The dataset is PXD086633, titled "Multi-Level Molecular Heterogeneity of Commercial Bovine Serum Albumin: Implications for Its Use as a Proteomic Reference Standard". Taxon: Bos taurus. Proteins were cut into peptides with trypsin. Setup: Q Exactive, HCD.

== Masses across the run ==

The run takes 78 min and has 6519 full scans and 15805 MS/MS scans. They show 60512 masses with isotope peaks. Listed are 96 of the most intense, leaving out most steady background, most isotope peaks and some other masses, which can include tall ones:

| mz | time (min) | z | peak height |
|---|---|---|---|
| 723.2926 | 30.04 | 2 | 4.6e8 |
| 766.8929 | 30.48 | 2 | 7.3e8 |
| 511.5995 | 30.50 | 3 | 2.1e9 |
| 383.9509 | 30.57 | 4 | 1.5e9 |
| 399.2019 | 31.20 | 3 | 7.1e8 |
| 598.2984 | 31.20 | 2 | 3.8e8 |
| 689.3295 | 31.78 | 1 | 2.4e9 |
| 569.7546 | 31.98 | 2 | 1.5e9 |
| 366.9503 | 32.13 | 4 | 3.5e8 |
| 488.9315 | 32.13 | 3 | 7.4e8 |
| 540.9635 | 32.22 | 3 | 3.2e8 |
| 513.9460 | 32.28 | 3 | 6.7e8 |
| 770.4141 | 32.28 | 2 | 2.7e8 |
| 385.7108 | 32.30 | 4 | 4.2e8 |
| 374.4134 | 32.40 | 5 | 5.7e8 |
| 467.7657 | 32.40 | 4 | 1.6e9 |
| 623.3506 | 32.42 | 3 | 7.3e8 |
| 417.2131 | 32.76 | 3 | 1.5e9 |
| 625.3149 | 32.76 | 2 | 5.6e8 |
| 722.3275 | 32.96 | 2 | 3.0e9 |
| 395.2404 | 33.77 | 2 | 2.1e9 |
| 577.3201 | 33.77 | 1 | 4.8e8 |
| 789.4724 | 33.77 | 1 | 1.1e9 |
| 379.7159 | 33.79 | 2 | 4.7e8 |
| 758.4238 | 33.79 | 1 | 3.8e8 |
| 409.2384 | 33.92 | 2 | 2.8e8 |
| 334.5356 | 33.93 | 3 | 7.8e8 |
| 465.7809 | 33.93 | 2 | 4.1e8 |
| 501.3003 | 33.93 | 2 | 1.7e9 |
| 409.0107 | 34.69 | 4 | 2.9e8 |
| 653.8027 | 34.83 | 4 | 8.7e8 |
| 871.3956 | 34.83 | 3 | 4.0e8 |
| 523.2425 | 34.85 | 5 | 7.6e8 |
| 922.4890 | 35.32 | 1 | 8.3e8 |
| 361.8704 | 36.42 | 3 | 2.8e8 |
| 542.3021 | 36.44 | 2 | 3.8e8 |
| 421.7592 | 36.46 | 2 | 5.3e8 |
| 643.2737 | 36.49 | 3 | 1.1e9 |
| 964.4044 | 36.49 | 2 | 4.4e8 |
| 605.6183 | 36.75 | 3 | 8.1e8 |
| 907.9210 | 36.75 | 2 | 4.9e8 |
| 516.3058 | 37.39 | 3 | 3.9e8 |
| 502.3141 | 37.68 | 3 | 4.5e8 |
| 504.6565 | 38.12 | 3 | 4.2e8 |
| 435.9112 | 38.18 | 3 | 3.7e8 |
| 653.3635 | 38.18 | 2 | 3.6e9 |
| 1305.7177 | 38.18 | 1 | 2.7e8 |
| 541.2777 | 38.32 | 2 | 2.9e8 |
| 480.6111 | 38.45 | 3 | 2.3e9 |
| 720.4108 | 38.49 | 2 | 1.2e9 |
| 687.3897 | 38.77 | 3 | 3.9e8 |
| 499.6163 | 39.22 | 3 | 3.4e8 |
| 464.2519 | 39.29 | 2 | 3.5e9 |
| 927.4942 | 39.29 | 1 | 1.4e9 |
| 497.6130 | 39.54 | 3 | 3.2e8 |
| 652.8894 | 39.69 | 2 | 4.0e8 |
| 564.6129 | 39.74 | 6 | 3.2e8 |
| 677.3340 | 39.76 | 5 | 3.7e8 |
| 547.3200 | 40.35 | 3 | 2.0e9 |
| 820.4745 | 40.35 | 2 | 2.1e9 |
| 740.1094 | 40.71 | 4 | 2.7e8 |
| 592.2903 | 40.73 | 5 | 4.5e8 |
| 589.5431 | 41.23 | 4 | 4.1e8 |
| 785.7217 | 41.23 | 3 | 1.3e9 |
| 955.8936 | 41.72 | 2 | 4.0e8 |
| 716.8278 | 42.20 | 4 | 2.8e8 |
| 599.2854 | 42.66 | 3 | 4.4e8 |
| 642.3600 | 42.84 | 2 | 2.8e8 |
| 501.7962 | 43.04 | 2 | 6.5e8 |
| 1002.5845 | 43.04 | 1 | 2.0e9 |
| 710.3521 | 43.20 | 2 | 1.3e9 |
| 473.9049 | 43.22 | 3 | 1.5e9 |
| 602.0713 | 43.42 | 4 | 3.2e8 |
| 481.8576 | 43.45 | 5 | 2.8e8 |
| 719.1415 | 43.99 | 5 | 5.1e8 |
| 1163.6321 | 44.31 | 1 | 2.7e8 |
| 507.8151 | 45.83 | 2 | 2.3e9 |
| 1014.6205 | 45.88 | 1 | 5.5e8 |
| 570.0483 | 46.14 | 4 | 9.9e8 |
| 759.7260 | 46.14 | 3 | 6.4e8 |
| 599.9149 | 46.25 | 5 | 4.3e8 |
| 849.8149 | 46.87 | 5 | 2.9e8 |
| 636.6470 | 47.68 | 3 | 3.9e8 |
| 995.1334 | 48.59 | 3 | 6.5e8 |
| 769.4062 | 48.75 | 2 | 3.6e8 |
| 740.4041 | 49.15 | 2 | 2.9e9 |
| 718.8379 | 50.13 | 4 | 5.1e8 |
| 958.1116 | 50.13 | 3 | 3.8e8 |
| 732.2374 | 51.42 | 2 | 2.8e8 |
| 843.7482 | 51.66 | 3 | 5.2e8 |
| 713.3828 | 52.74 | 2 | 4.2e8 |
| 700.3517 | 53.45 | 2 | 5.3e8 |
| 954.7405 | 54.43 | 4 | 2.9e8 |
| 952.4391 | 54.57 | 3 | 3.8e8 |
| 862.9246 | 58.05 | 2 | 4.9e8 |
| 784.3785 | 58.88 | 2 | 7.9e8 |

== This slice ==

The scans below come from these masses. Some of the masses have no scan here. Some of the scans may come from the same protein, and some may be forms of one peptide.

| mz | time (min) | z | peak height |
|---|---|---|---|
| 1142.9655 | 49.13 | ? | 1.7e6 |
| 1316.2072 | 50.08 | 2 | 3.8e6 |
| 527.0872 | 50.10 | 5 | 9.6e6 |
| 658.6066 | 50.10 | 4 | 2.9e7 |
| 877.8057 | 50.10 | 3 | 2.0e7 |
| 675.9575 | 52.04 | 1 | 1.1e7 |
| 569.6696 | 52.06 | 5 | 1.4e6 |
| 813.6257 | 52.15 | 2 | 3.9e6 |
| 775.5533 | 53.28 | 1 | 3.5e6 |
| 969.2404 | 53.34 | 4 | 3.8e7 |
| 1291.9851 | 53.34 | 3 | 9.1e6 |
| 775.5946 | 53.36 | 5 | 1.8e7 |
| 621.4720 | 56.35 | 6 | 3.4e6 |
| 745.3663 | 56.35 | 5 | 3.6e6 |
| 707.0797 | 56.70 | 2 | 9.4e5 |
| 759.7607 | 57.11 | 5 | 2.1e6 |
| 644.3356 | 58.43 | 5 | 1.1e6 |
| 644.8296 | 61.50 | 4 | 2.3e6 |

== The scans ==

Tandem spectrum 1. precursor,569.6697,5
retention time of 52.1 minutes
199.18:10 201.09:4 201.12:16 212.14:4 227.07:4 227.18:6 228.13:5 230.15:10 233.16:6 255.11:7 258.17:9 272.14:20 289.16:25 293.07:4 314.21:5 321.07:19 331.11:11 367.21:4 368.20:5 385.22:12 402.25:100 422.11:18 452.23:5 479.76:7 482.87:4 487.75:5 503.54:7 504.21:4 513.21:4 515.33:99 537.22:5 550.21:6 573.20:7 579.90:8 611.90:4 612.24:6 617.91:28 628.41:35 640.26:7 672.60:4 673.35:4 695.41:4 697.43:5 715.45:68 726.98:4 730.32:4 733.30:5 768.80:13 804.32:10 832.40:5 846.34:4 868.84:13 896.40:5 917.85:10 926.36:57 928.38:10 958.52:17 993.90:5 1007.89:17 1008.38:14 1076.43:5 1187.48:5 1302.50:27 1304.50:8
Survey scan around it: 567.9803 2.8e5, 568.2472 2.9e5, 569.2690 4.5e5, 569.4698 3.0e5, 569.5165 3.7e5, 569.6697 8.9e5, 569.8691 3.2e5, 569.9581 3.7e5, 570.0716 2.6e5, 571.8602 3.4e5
Putative IDs: {"C(cam)C(cam)TKPESERMPC(cam)AEDYLSLILNR with an M+2 precursor": 0.99}
Protein: a variant or close relative of Albumin (ALB, P02769)
Peak identities: 289.16 = y2; 402.25 = y3; 515.33 = y4; 258.17 = y4++; 628.41 = y5; 715.45 = y6; 321.07 = b2; 422.11 = b3; 550.21 = b4; 640.26 = b10++; 768.80 = b12++; 804.32 = b13++; 868.84 = b14++; 926.36 = b15++; 617.91 = b15+++; 1007.89 = b16++; 272.14 = y2-NH3; 385.22 = y3-NH3; 697.43 = y6-H2O; 917.85 = b15-NH3++; 293.07 = a2; 199.18 = LI-CO internal; 201.09 = AE internal; 201.12 = LS internal; 212.14 = TK-H2O internal; 227.18 = LI internal; 228.13 = LN internal; 230.15 = TK internal; 314.21 = LSL internal; 573.20 = PC(cam)AED internal; 730.32 = PESERM internal

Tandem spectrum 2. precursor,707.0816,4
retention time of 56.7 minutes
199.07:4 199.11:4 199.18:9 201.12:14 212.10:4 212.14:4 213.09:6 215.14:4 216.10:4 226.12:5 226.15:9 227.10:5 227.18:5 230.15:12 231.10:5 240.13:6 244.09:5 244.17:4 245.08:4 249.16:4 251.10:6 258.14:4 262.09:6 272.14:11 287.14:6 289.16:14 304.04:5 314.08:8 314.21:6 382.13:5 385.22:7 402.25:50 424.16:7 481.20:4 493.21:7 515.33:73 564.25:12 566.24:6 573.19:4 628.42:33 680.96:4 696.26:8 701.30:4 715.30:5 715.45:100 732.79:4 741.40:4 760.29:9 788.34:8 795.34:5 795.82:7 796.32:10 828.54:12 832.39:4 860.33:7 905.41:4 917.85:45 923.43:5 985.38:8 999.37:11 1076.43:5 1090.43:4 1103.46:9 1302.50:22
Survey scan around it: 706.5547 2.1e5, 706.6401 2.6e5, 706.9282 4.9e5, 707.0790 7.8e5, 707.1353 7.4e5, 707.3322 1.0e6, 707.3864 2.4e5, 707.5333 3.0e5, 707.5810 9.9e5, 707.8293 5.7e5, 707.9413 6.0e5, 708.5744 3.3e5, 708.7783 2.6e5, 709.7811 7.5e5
Putative IDs: {"C(pyrocam)C(cam)TKPESERMPC(cam)AEDYLSLILNR": 0.90}
Protein: a variant or close relative of Albumin (ALB, P02769)
Peak identities: 289.16 = y2; 402.25 = y3; 515.33 = y4; 628.42 = y5; 715.45 = y6; 828.54 = y7; 304.04 = b2; 566.24 = b9++; 760.29 = b12++; 795.82 = b13++; 860.33 = b14++; 917.85 = b15++; 999.37 = b16++; 272.14 = y2-NH3; 385.22 = y3-NH3; 1090.43 = b18-H2O++; 199.11 = PE-CO internal; 199.18 = LI-CO internal; 201.12 = LS internal; 212.14 = TK-H2O internal; 226.15 = KP internal; 227.10 = PE internal; 227.18 = LI internal; 230.15 = TK internal; 245.08 = ED internal; 262.09 = C(cam)T internal; 314.21 = LSL internal; 796.32 = b13++ isotope

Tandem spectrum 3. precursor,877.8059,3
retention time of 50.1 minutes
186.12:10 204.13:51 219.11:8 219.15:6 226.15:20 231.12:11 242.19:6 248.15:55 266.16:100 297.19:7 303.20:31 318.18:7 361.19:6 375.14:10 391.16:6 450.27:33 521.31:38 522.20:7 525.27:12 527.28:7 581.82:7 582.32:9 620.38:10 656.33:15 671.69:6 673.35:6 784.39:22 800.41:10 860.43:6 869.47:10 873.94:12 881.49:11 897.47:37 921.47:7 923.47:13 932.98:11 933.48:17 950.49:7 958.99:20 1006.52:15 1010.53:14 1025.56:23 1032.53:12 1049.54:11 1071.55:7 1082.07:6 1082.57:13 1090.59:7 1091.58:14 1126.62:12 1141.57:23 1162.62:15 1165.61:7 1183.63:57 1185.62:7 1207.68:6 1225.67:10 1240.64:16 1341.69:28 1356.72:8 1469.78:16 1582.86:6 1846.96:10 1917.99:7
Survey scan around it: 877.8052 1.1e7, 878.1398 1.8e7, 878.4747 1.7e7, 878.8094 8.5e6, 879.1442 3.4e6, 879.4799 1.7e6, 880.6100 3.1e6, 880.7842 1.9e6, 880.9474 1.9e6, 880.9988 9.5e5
Putative IDs: {"HKPKATEEQLKTVMENFVAFVGK": 0.99}
Protein: a variant or close relative of Albumin (ALB, P02769)
Peak identities: 204.13 = y2; 303.20 = y3; 450.27 = y4; 521.31 = y5; 620.38 = y6; 881.49 = y8; 1010.53 = y9; 1141.57 = y10; 1240.64 = y11; 1341.69 = y12; 1469.78 = y13; 1582.86 = y14; 1183.63 = y21++; 266.16 = b2; 921.47 = b8; 1049.54 = b9; 525.27 = b9++; 1162.62 = b10; 581.82 = b10++; 932.98 = b16++; 1006.52 = b17++; 1091.58 = b19++; 186.12 = y2-H2O; 248.15 = b2-H2O; 1846.96 = b16-H2O; 1082.57 = b19-H2O++; 219.11 = AF internal; 226.15 = KP internal; 242.19 = LK internal; 297.19 = PKA internal; 318.18 = FVA internal; 361.19 = NFV internal; 375.14 = MEN internal; 391.16 = ENF internal; 522.20 = MENF internal; 527.28 = PKATE internal; 656.33 = PKATEE internal; 582.32 = b10++ isotope; 933.48 = b16++ isotope

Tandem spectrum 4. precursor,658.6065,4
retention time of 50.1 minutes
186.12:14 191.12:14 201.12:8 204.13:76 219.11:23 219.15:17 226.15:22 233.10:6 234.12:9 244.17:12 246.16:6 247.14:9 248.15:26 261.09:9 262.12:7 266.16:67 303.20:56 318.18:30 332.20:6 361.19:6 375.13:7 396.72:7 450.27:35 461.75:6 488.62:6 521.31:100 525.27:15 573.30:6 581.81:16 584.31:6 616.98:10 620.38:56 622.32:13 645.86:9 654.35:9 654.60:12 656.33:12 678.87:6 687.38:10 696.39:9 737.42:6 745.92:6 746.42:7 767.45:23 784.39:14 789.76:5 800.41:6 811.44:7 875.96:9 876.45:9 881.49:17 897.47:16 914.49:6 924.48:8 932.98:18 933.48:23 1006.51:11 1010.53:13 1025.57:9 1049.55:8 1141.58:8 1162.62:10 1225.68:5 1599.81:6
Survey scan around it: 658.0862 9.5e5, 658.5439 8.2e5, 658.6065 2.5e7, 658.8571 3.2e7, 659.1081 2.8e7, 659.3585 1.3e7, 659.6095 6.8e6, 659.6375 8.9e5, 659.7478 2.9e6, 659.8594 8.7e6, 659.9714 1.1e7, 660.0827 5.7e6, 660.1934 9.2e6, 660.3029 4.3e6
The same neutral mass as scan 3, in a different charge state and at about the same time. Shared peaks include that scan's y2, y3, y4, y5, y6, y8, y9 and y10.
Putative IDs: {"HKPKATEEQLKTVMENFVAFVGK": 0.99}
Protein: a variant or close relative of Albumin (ALB, P02769)
Peak identities: 204.13 = y2; 303.20 = y3; 450.27 = y4; 521.31 = y5; 620.38 = y6; 767.45 = y7; 881.49 = y8; 1010.53 = y9; 1141.58 = y10; 266.16 = b2; 246.16 = b4++; 332.20 = b6++; 396.72 = b7++; 1049.55 = b9; 525.27 = b9++; 1162.62 = b10; 581.81 = b10++; 645.86 = b11++; 696.39 = b12++; 745.92 = b13++; 811.44 = b14++; 875.96 = b15++; 584.31 = b15+++; 932.98 = b16++; 622.32 = b16+++; 1006.51 = b17++; 186.12 = y2-H2O; 248.15 = b2-H2O; 573.30 = b10-NH3++; 687.38 = b12-H2O++; 924.48 = b16-NH3++; 654.35 = prec-NH3++++; 191.12 = AF-CO internal; 201.12 = TV internal; 219.11 = AF internal; 219.15 = FV-CO internal; 226.15 = KP internal; 233.10 = ME-CO internal; 234.12 = NF-CO internal; 247.14 = FV internal; 261.09 = ME internal; 262.12 = NF internal; 318.18 = FVA internal; 361.19 = NFV internal; 375.13 = MEN internal; 654.60 = prec-NH3++++ isotope; 746.42 = b13++ isotope; 933.48 = b16++ isotope

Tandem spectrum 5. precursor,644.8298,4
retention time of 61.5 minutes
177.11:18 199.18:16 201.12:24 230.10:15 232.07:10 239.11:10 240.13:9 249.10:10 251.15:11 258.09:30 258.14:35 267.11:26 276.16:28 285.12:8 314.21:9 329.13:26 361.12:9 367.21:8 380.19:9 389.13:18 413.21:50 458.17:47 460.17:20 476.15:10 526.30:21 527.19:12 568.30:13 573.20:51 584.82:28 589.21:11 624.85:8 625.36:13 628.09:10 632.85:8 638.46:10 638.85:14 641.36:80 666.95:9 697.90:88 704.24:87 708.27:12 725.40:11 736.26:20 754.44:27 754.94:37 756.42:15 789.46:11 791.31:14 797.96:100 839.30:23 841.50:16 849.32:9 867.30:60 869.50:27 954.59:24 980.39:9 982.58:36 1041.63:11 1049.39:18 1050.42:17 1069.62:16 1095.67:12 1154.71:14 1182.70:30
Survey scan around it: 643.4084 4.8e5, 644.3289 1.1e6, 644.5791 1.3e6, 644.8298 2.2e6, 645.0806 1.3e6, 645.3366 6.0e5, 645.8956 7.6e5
Putative IDs: {"MPC(cam)AEDYLSLILNRLC(cam)VLHEK with an M+2 precursor": 0.99}
Protein: a variant or close relative of Albumin (ALB, P02769)
Peak identities: 276.16 = y2; 413.21 = y3; 526.30 = y4; 584.82 = y9++; 641.36 = y10++; 697.90 = y11++; 754.44 = y12++; 797.96 = y13++; 389.13 = b3; 460.17 = b4; 589.21 = b5; 704.24 = b6; 867.30 = b7; 980.39 = b8; 258.14 = y2-H2O; 632.85 = y10-NH3++; 201.12 = LS internal; 230.10 = PC(cam)-CO internal; 232.07 = C(cam)A internal; 239.11 = HE-CO internal; 249.10 = HE-H2O internal; 251.15 = LH internal; 258.09 = PC(cam) internal; 267.11 = HE internal; 314.21 = LSL internal; 329.13 = PC(cam)A internal; 361.12 = C(cam)AE internal; 380.19 = LHE internal; 458.17 = PC(cam)AE internal; 476.15 = C(cam)AED internal; 573.20 = PC(cam)AED internal; 736.26 = PC(cam)AEDY internal; 754.94 = y12++ isotope

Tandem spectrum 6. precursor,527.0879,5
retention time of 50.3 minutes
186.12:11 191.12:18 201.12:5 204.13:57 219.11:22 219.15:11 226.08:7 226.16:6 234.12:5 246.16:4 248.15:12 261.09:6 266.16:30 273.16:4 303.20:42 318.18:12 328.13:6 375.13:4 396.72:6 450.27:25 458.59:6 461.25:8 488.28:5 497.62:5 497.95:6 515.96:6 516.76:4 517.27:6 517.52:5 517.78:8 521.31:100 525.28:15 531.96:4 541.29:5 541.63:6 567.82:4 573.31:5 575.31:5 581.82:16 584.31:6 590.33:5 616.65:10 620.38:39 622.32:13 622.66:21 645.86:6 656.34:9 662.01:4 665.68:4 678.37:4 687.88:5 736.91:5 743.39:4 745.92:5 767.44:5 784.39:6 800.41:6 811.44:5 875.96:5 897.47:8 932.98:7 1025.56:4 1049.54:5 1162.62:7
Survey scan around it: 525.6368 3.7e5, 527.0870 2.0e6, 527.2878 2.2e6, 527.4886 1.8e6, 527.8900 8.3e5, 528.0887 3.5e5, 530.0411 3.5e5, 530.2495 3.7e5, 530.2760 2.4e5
The same neutral mass as scan 4, at another charge and at about the same time. The peaks in common include that scan's b16++, b16+++, y2, y3, y4, y5, y6 and y7.
Putative IDs: {"HKPKATEEQLKTVMENFVAFVGK": 0.99}
Protein: a variant or close relative of Albumin (ALB, P02769)
Peak identities: 204.13 = y2; 303.20 = y3; 450.27 = y4; 521.31 = y5; 620.38 = y6; 767.44 = y7; 266.16 = b2; 246.16 = b4++; 396.72 = b7++; 461.25 = b8++; 1049.54 = b9; 525.28 = b9++; 1162.62 = b10; 581.82 = b10++; 645.86 = b11++; 745.92 = b13++; 497.62 = b13+++; 811.44 = b14++; 541.29 = b14+++; 875.96 = b15++; 584.31 = b15+++; 932.98 = b16++; 622.32 = b16+++; 186.12 = y2-H2O; 248.15 = b2-H2O; 273.16 = b5-NH3++; 516.76 = b9-NH3++; 573.31 = b10-NH3++; 687.88 = b12-NH3++; 736.91 = b13-H2O++; 191.12 = AF-CO internal; 201.12 = TV internal; 219.11 = AF internal; 226.16 = KP internal; 261.09 = ME internal; 318.18 = FVA internal; 375.13 = MEN internal; 497.95 = b13+++ isotope; 541.63 = b14+++ isotope; 622.66 = b16+++ isotope

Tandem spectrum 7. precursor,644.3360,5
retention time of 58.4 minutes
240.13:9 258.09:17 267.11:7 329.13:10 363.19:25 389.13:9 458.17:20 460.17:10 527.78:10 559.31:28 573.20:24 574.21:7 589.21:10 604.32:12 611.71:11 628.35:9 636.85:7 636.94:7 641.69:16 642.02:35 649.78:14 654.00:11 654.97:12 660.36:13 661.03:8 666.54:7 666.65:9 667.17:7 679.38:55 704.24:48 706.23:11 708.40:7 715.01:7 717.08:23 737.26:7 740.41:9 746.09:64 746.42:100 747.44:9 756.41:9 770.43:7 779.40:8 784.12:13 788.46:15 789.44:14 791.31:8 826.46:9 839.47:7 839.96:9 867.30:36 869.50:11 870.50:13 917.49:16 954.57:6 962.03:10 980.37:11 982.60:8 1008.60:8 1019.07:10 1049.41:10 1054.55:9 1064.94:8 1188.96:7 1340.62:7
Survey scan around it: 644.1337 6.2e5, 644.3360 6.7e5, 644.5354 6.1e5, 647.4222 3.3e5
Putative IDs: {"MPC(cam)AEDYLSLILNRLC(cam)VLHEKTPVSEK with an M+2 precursor": 0.98}
Protein: a variant or close relative of Albumin (ALB, P02769)
Peak identities: 363.19 = y3; 559.31 = y5; 660.36 = y6; 788.46 = y7; 917.49 = y8; 1054.55 = y9; 527.78 = y9++; 962.03 = y16++; 641.69 = y16+++; 679.38 = y17+++; 717.08 = y18+++; 746.09 = y19+++; 389.13 = b3; 460.17 = b4; 589.21 = b5; 704.24 = b6; 867.30 = b7; 980.37 = b8; 770.43 = y7-H2O; 839.47 = y14-H2O++; 839.96 = y14-NH3++; 1049.41 = b9-H2O; 258.09 = PC(cam) internal; 267.11 = HE internal; 329.13 = PC(cam)A internal; 458.17 = PC(cam)AE internal; 573.20 = PC(cam)AED internal; 746.42 = y19+++ isotope

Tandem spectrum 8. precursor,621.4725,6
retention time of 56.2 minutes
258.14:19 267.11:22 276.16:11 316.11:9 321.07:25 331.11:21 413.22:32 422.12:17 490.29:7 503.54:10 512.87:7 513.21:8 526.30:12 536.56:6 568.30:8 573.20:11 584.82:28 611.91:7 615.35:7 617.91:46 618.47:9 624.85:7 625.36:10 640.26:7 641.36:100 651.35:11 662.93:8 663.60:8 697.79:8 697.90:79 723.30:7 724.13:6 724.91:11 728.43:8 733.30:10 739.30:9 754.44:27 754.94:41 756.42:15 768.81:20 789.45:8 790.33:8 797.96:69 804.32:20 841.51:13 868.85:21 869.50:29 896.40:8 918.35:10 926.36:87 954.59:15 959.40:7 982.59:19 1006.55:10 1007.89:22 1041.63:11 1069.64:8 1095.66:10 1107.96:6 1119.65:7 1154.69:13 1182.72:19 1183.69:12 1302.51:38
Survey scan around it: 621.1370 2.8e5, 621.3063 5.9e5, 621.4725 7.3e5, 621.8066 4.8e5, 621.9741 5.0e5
Putative IDs: {"C(cam)C(cam)TKPESERMPC(cam)AEDYLSLILNRLC(cam)VLHEK with an M+2 precursor": 0.99}
Protein: a variant or close relative of Albumin (ALB, P02769)
Peak identities: 276.16 = y2; 413.22 = y3; 526.30 = y4; 584.82 = y9++; 641.36 = y10++; 697.90 = y11++; 754.44 = y12++; 797.96 = y13++; 321.07 = b2; 422.12 = b3; 640.26 = b10++; 768.81 = b12++; 512.87 = b12+++; 804.32 = b13++; 536.56 = b13+++; 868.85 = b14++; 926.36 = b15++; 617.91 = b15+++; 1007.89 = b16++; 1107.96 = b18++; 258.14 = y2-H2O; 789.45 = y13-NH3++; 267.11 = HE internal; 316.11 = AED internal; 573.20 = PC(cam)AED internal; 513.21 = b12+++ isotope; 754.94 = y12++ isotope

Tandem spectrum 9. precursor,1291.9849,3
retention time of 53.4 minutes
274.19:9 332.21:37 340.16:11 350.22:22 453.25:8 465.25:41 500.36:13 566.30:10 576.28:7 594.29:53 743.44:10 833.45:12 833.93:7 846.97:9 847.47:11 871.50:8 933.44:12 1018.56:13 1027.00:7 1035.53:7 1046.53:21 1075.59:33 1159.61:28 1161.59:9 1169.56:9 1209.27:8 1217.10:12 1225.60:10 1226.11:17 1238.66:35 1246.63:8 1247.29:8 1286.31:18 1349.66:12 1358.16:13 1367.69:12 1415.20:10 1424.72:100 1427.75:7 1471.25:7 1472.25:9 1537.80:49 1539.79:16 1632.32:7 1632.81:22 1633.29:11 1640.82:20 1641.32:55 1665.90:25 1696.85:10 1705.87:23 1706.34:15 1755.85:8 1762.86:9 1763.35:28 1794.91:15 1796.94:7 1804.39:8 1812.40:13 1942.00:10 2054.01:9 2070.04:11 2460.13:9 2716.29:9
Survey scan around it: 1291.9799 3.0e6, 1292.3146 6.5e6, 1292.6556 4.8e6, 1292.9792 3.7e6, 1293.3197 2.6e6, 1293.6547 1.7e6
Putative IDs: {"HLVDEPQNLIKQNC(cam)DQFEKLGEYGFQNELIVR": 0.99}
Protein: a variant or close relative of Albumin (ALB, P02769)
Peak identities: 274.19 = y2; 500.36 = y4; 743.44 = y6; 871.50 = y7; 1018.56 = y8; 1075.59 = y9; 1238.66 = y10; 1367.69 = y11; 1424.72 = y12; 1537.80 = y13; 1665.90 = y14; 833.45 = y14++; 1794.91 = y15; 1942.00 = y16; 2070.04 = y17; 1035.53 = y17++; 1358.16 = y22++; 1471.25 = y24++; 1640.82 = y27++; 1762.86 = y29++; 1812.40 = y30++; 350.22 = b3; 465.25 = b4; 594.29 = b5; 933.44 = b8; 1046.53 = b9; 1159.61 = b10; 1225.60 = b20++; 1349.66 = y22-NH3++; 1632.32 = y27-NH3++; 1696.85 = y28-NH3++; 332.21 = b3-H2O; 576.28 = b5-H2O; 1217.10 = b20-NH3++; 1286.31 = prec-NH3+++; 340.16 = PQN internal; 453.25 = PQNL internal; 1226.11 = b20++ isotope; 1641.32 = y27++ isotope; 1763.35 = y29++ isotope

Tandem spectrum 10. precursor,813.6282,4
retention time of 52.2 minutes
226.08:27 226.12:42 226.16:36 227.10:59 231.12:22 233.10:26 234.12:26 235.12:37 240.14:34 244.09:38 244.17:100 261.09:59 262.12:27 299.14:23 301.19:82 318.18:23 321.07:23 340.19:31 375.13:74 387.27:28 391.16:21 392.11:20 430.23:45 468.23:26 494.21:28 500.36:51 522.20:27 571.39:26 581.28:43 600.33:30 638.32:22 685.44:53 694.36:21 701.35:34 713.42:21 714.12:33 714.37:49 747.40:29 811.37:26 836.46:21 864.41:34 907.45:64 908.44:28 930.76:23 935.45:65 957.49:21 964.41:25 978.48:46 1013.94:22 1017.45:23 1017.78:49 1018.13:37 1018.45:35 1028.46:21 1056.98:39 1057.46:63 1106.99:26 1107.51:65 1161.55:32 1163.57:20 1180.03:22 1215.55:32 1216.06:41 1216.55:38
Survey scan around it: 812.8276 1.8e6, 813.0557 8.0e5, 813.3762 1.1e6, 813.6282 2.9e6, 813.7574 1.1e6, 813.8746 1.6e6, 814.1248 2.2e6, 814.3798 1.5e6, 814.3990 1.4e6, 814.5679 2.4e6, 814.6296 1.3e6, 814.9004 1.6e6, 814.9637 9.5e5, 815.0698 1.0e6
Putative IDs: {"TVMENFVAFVGKC(cam)C(cam)AADDKEAC(cam)FAVEGPK with an M+1 precursor": 0.95}
Protein: a variant or close relative of Albumin (ALB, P02769)
Peak identities: 244.17 = y2; 301.19 = y3; 430.23 = y4; 600.33 = y6; 747.40 = y7; 907.45 = y8; 978.48 = y9; 1107.51 = y10; 964.41 = y17++; 1028.46 = y18++; 1056.98 = y19++; 1180.03 = y21++; 1215.55 = y22++; 930.76 = y25+++; 1017.45 = y27+++; 226.16 = y2-H2O; 318.18 = FVA internal; 375.13 = MEN internal; 391.16 = ENF internal; 392.11 = C(cam)C(cam)A internal; 522.20 = MENF internal; 1017.78 = y27+++ isotope

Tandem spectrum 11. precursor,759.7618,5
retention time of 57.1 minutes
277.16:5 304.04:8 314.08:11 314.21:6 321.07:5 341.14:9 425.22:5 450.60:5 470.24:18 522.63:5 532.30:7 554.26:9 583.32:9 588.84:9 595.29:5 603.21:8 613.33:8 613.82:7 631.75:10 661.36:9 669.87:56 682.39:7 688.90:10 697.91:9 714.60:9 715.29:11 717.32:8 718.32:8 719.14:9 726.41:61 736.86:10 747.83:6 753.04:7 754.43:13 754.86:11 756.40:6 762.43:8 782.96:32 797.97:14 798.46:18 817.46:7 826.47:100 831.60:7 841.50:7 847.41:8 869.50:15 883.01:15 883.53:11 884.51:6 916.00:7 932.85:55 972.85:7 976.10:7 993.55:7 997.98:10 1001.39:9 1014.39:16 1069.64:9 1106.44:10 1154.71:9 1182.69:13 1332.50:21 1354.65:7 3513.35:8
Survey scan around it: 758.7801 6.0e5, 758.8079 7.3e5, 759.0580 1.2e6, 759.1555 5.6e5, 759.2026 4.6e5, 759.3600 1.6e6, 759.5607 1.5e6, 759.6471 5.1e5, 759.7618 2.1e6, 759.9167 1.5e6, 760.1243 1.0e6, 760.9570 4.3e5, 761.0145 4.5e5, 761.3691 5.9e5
Putative IDs: {"C(cam)C(cam)TKPESERM(ox)PC(cam)AEDYLSLILNRLC(cam)VLH(cam)EK": 0.25, "C(cam)C(cam)TKPESERM(ox)PC(cam)AEDYLSLILNRLC(cam)VLHE(cam)K": 0.05}
Protein: a variant or close relative of Albumin (ALB, P02769), if the peptide is right
Peak identities (best match): 470.24 = y3; 583.32 = y4; 682.39 = y5; 613.33 = y9++; 669.87 = y10++; 726.41 = y11++; 782.96 = y12++; 826.47 = y13++; 883.01 = y14++; 321.07 = b2; 715.29 = b17+++; 661.36 = y10-NH3++; 817.46 = y13-H2O++; 277.16 = YL internal; 314.21 = LSL internal

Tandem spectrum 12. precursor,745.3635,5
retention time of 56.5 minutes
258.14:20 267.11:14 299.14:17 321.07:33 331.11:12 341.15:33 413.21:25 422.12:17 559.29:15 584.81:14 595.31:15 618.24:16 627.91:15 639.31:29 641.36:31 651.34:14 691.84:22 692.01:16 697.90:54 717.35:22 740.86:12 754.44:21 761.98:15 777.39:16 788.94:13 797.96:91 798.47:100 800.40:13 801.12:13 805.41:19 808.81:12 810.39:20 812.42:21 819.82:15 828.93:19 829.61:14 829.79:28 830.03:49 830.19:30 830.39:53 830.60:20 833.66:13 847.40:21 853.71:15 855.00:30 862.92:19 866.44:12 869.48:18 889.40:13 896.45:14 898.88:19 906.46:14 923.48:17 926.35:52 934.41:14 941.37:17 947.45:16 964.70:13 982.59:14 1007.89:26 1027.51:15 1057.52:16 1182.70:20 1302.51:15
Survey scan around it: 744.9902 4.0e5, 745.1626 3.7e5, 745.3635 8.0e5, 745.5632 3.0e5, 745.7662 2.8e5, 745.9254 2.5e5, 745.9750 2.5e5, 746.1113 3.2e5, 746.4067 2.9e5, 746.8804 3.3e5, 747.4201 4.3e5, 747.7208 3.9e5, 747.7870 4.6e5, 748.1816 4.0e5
Putative IDs: {"C(cam)C(cam)TKPESERMPC(cam)AEDYLSLILNRLC(cam)VLHEK with an M+1 precursor": 0.90}
Protein: a variant or close relative of Albumin (ALB, P02769)
Peak identities: 413.21 = y3; 584.81 = y9++; 641.36 = y10++; 697.90 = y11++; 754.44 = y12++; 797.96 = y13++; 321.07 = b2; 422.12 = b3; 926.35 = b15++; 1007.89 = b16++; 258.14 = y2-H2O; 798.47 = y13++ isotope

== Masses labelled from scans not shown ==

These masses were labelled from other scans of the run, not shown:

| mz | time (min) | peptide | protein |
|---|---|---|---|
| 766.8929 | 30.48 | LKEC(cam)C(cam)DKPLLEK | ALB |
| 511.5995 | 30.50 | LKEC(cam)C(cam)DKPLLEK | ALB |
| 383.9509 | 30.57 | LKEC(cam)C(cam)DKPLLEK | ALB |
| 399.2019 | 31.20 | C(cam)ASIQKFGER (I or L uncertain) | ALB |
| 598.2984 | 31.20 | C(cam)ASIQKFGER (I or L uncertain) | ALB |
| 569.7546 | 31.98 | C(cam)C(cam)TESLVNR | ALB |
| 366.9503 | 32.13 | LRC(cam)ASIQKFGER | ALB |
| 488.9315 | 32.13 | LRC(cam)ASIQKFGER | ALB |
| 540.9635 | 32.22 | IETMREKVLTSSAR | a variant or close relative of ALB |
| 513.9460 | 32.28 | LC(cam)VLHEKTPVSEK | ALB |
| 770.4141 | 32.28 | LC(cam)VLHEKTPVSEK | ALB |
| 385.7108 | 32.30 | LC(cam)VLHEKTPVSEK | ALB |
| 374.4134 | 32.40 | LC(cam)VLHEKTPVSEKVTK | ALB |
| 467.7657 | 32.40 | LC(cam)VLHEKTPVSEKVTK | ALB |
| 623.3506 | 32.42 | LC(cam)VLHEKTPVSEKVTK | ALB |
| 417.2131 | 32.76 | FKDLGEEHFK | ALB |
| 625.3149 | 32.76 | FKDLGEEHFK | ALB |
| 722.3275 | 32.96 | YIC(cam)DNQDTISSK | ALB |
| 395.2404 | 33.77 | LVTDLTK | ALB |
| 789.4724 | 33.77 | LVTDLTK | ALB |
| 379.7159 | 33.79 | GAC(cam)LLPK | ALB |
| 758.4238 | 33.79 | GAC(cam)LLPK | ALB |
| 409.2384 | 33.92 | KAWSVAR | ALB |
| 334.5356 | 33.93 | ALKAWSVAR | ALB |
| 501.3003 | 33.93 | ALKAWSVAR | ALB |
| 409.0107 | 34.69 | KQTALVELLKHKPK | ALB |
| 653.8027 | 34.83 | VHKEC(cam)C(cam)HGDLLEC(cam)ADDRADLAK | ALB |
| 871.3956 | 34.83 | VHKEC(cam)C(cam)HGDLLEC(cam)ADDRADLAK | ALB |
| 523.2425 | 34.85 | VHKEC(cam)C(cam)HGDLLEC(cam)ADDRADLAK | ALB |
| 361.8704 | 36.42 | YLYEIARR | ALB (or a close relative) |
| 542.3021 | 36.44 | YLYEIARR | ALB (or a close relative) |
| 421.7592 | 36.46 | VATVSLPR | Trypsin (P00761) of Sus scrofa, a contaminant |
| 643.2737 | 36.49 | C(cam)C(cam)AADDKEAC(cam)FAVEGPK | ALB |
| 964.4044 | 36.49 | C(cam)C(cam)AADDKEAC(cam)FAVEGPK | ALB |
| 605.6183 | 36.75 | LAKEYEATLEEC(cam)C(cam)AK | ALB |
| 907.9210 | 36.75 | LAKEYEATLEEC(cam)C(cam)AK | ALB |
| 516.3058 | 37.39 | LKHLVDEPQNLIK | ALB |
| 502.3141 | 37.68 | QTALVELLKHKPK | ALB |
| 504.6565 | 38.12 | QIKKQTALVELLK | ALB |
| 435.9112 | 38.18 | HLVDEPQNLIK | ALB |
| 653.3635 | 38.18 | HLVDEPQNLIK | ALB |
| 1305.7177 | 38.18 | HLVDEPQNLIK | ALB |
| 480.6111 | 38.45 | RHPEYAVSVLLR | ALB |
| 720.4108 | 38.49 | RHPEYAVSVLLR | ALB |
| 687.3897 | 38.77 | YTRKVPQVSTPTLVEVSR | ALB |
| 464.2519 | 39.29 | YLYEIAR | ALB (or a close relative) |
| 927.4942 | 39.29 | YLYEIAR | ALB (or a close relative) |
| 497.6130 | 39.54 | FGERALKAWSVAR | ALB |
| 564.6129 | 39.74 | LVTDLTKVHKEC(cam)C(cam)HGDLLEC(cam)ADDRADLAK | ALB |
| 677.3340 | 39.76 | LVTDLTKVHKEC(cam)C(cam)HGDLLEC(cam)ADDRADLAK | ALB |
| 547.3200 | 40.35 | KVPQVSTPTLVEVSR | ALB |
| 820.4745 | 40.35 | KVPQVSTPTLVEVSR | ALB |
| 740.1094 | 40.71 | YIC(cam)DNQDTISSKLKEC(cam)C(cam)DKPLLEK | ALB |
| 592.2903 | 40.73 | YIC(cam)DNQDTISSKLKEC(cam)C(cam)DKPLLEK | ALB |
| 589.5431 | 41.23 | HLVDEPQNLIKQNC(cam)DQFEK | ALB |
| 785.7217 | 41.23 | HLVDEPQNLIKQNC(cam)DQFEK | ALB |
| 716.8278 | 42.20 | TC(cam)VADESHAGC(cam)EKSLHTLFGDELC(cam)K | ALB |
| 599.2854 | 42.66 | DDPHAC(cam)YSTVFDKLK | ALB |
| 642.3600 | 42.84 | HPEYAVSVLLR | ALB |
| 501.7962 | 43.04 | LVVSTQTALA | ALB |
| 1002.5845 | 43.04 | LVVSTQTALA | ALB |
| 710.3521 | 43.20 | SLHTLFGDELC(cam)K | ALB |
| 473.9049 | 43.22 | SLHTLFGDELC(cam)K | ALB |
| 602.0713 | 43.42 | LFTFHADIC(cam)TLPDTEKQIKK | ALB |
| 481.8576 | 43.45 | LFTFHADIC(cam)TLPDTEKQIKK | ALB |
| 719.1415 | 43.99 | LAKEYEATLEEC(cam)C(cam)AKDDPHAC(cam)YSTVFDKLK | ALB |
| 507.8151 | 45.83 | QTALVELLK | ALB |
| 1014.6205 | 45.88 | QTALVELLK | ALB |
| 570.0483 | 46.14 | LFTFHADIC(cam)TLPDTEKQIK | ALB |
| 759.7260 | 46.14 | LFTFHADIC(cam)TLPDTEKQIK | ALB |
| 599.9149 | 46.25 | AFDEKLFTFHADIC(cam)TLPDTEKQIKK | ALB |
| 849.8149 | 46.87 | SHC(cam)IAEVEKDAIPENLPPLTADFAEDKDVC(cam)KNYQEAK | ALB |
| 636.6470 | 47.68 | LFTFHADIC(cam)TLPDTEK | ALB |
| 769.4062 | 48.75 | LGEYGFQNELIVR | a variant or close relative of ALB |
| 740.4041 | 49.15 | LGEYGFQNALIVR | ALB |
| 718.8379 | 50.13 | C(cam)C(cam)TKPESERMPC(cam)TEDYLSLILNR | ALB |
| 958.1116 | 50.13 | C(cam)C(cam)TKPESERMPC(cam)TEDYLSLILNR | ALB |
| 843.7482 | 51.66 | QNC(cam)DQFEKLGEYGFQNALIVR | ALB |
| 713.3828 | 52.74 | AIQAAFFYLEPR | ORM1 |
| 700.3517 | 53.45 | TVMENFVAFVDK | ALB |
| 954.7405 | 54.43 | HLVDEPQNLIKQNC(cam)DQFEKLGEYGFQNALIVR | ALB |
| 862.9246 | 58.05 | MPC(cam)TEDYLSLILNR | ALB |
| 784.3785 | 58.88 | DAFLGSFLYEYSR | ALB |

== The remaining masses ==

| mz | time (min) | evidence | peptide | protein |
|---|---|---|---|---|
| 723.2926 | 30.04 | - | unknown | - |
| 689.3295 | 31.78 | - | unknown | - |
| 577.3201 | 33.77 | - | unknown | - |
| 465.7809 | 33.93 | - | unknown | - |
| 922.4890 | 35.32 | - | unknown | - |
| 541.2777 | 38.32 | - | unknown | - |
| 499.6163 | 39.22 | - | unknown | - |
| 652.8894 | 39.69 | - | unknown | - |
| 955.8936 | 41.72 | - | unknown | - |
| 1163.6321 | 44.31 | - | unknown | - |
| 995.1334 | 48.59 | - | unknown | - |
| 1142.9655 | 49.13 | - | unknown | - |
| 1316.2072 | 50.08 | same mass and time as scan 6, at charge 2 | HKPKATEEQLKTVMENFVAFVGK | a variant or close relative of ALB |
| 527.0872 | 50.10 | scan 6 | HKPKATEEQLKTVMENFVAFVGK | a variant or close relative of ALB |
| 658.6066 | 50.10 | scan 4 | HKPKATEEQLKTVMENFVAFVGK | a variant or close relative of ALB |
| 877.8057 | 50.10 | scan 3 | HKPKATEEQLKTVMENFVAFVGK | a variant or close relative of ALB |
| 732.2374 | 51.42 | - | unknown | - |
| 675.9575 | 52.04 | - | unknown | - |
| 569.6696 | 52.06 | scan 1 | C(cam)C(cam)TKPESERMPC(cam)AEDYLSLILNR with an M+2 precursor | a variant or close relative of ALB |
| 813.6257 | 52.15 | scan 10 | TVMENFVAFVGKC(cam)C(cam)AADDKEAC(cam)FAVEGPK with an M+1 precursor | a variant or close relative of ALB |
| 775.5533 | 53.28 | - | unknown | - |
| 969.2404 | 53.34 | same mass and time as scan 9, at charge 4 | HLVDEPQNLIKQNC(cam)DQFEKLGEYGFQNELIVR | a variant or close relative of ALB |
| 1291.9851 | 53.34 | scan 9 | HLVDEPQNLIKQNC(cam)DQFEKLGEYGFQNELIVR | a variant or close relative of ALB |
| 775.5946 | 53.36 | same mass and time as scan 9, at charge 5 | HLVDEPQNLIKQNC(cam)DQFEKLGEYGFQNELIVR | a variant or close relative of ALB |
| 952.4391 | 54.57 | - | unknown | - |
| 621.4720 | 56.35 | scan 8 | C(cam)C(cam)TKPESERMPC(cam)AEDYLSLILNRLC(cam)VLHEK with an M+2 precursor | a variant or close relative of ALB |
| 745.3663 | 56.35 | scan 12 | C(cam)C(cam)TKPESERMPC(cam)AEDYLSLILNRLC(cam)VLHEK with an M+1 precursor | a variant or close relative of ALB |
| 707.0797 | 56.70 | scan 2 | C(pyrocam)C(cam)TKPESERMPC(cam)AEDYLSLILNR | a variant or close relative of ALB |
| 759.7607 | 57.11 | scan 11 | C(cam)C(cam)TKPESERM(ox)PC(cam)AEDYLSLILNRLC(cam)VLH(cam)EK (only a guess) | a variant or close relative of ALB, if the peptide is right |
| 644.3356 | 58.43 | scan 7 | MPC(cam)AEDYLSLILNRLC(cam)VLHEKTPVSEK with an M+2 precursor | a variant or close relative of ALB |
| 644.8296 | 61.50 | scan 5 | MPC(cam)AEDYLSLILNRLC(cam)VLHEK with an M+2 precursor | a variant or close relative of ALB |

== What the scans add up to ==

- Scans 1, 2, 3, 4, 5, 6, 7, 8, 9, 10 and 12: 7 peptides of Albumin (ALB, P02769) or of its close relatives. Scan 11 may belong here too.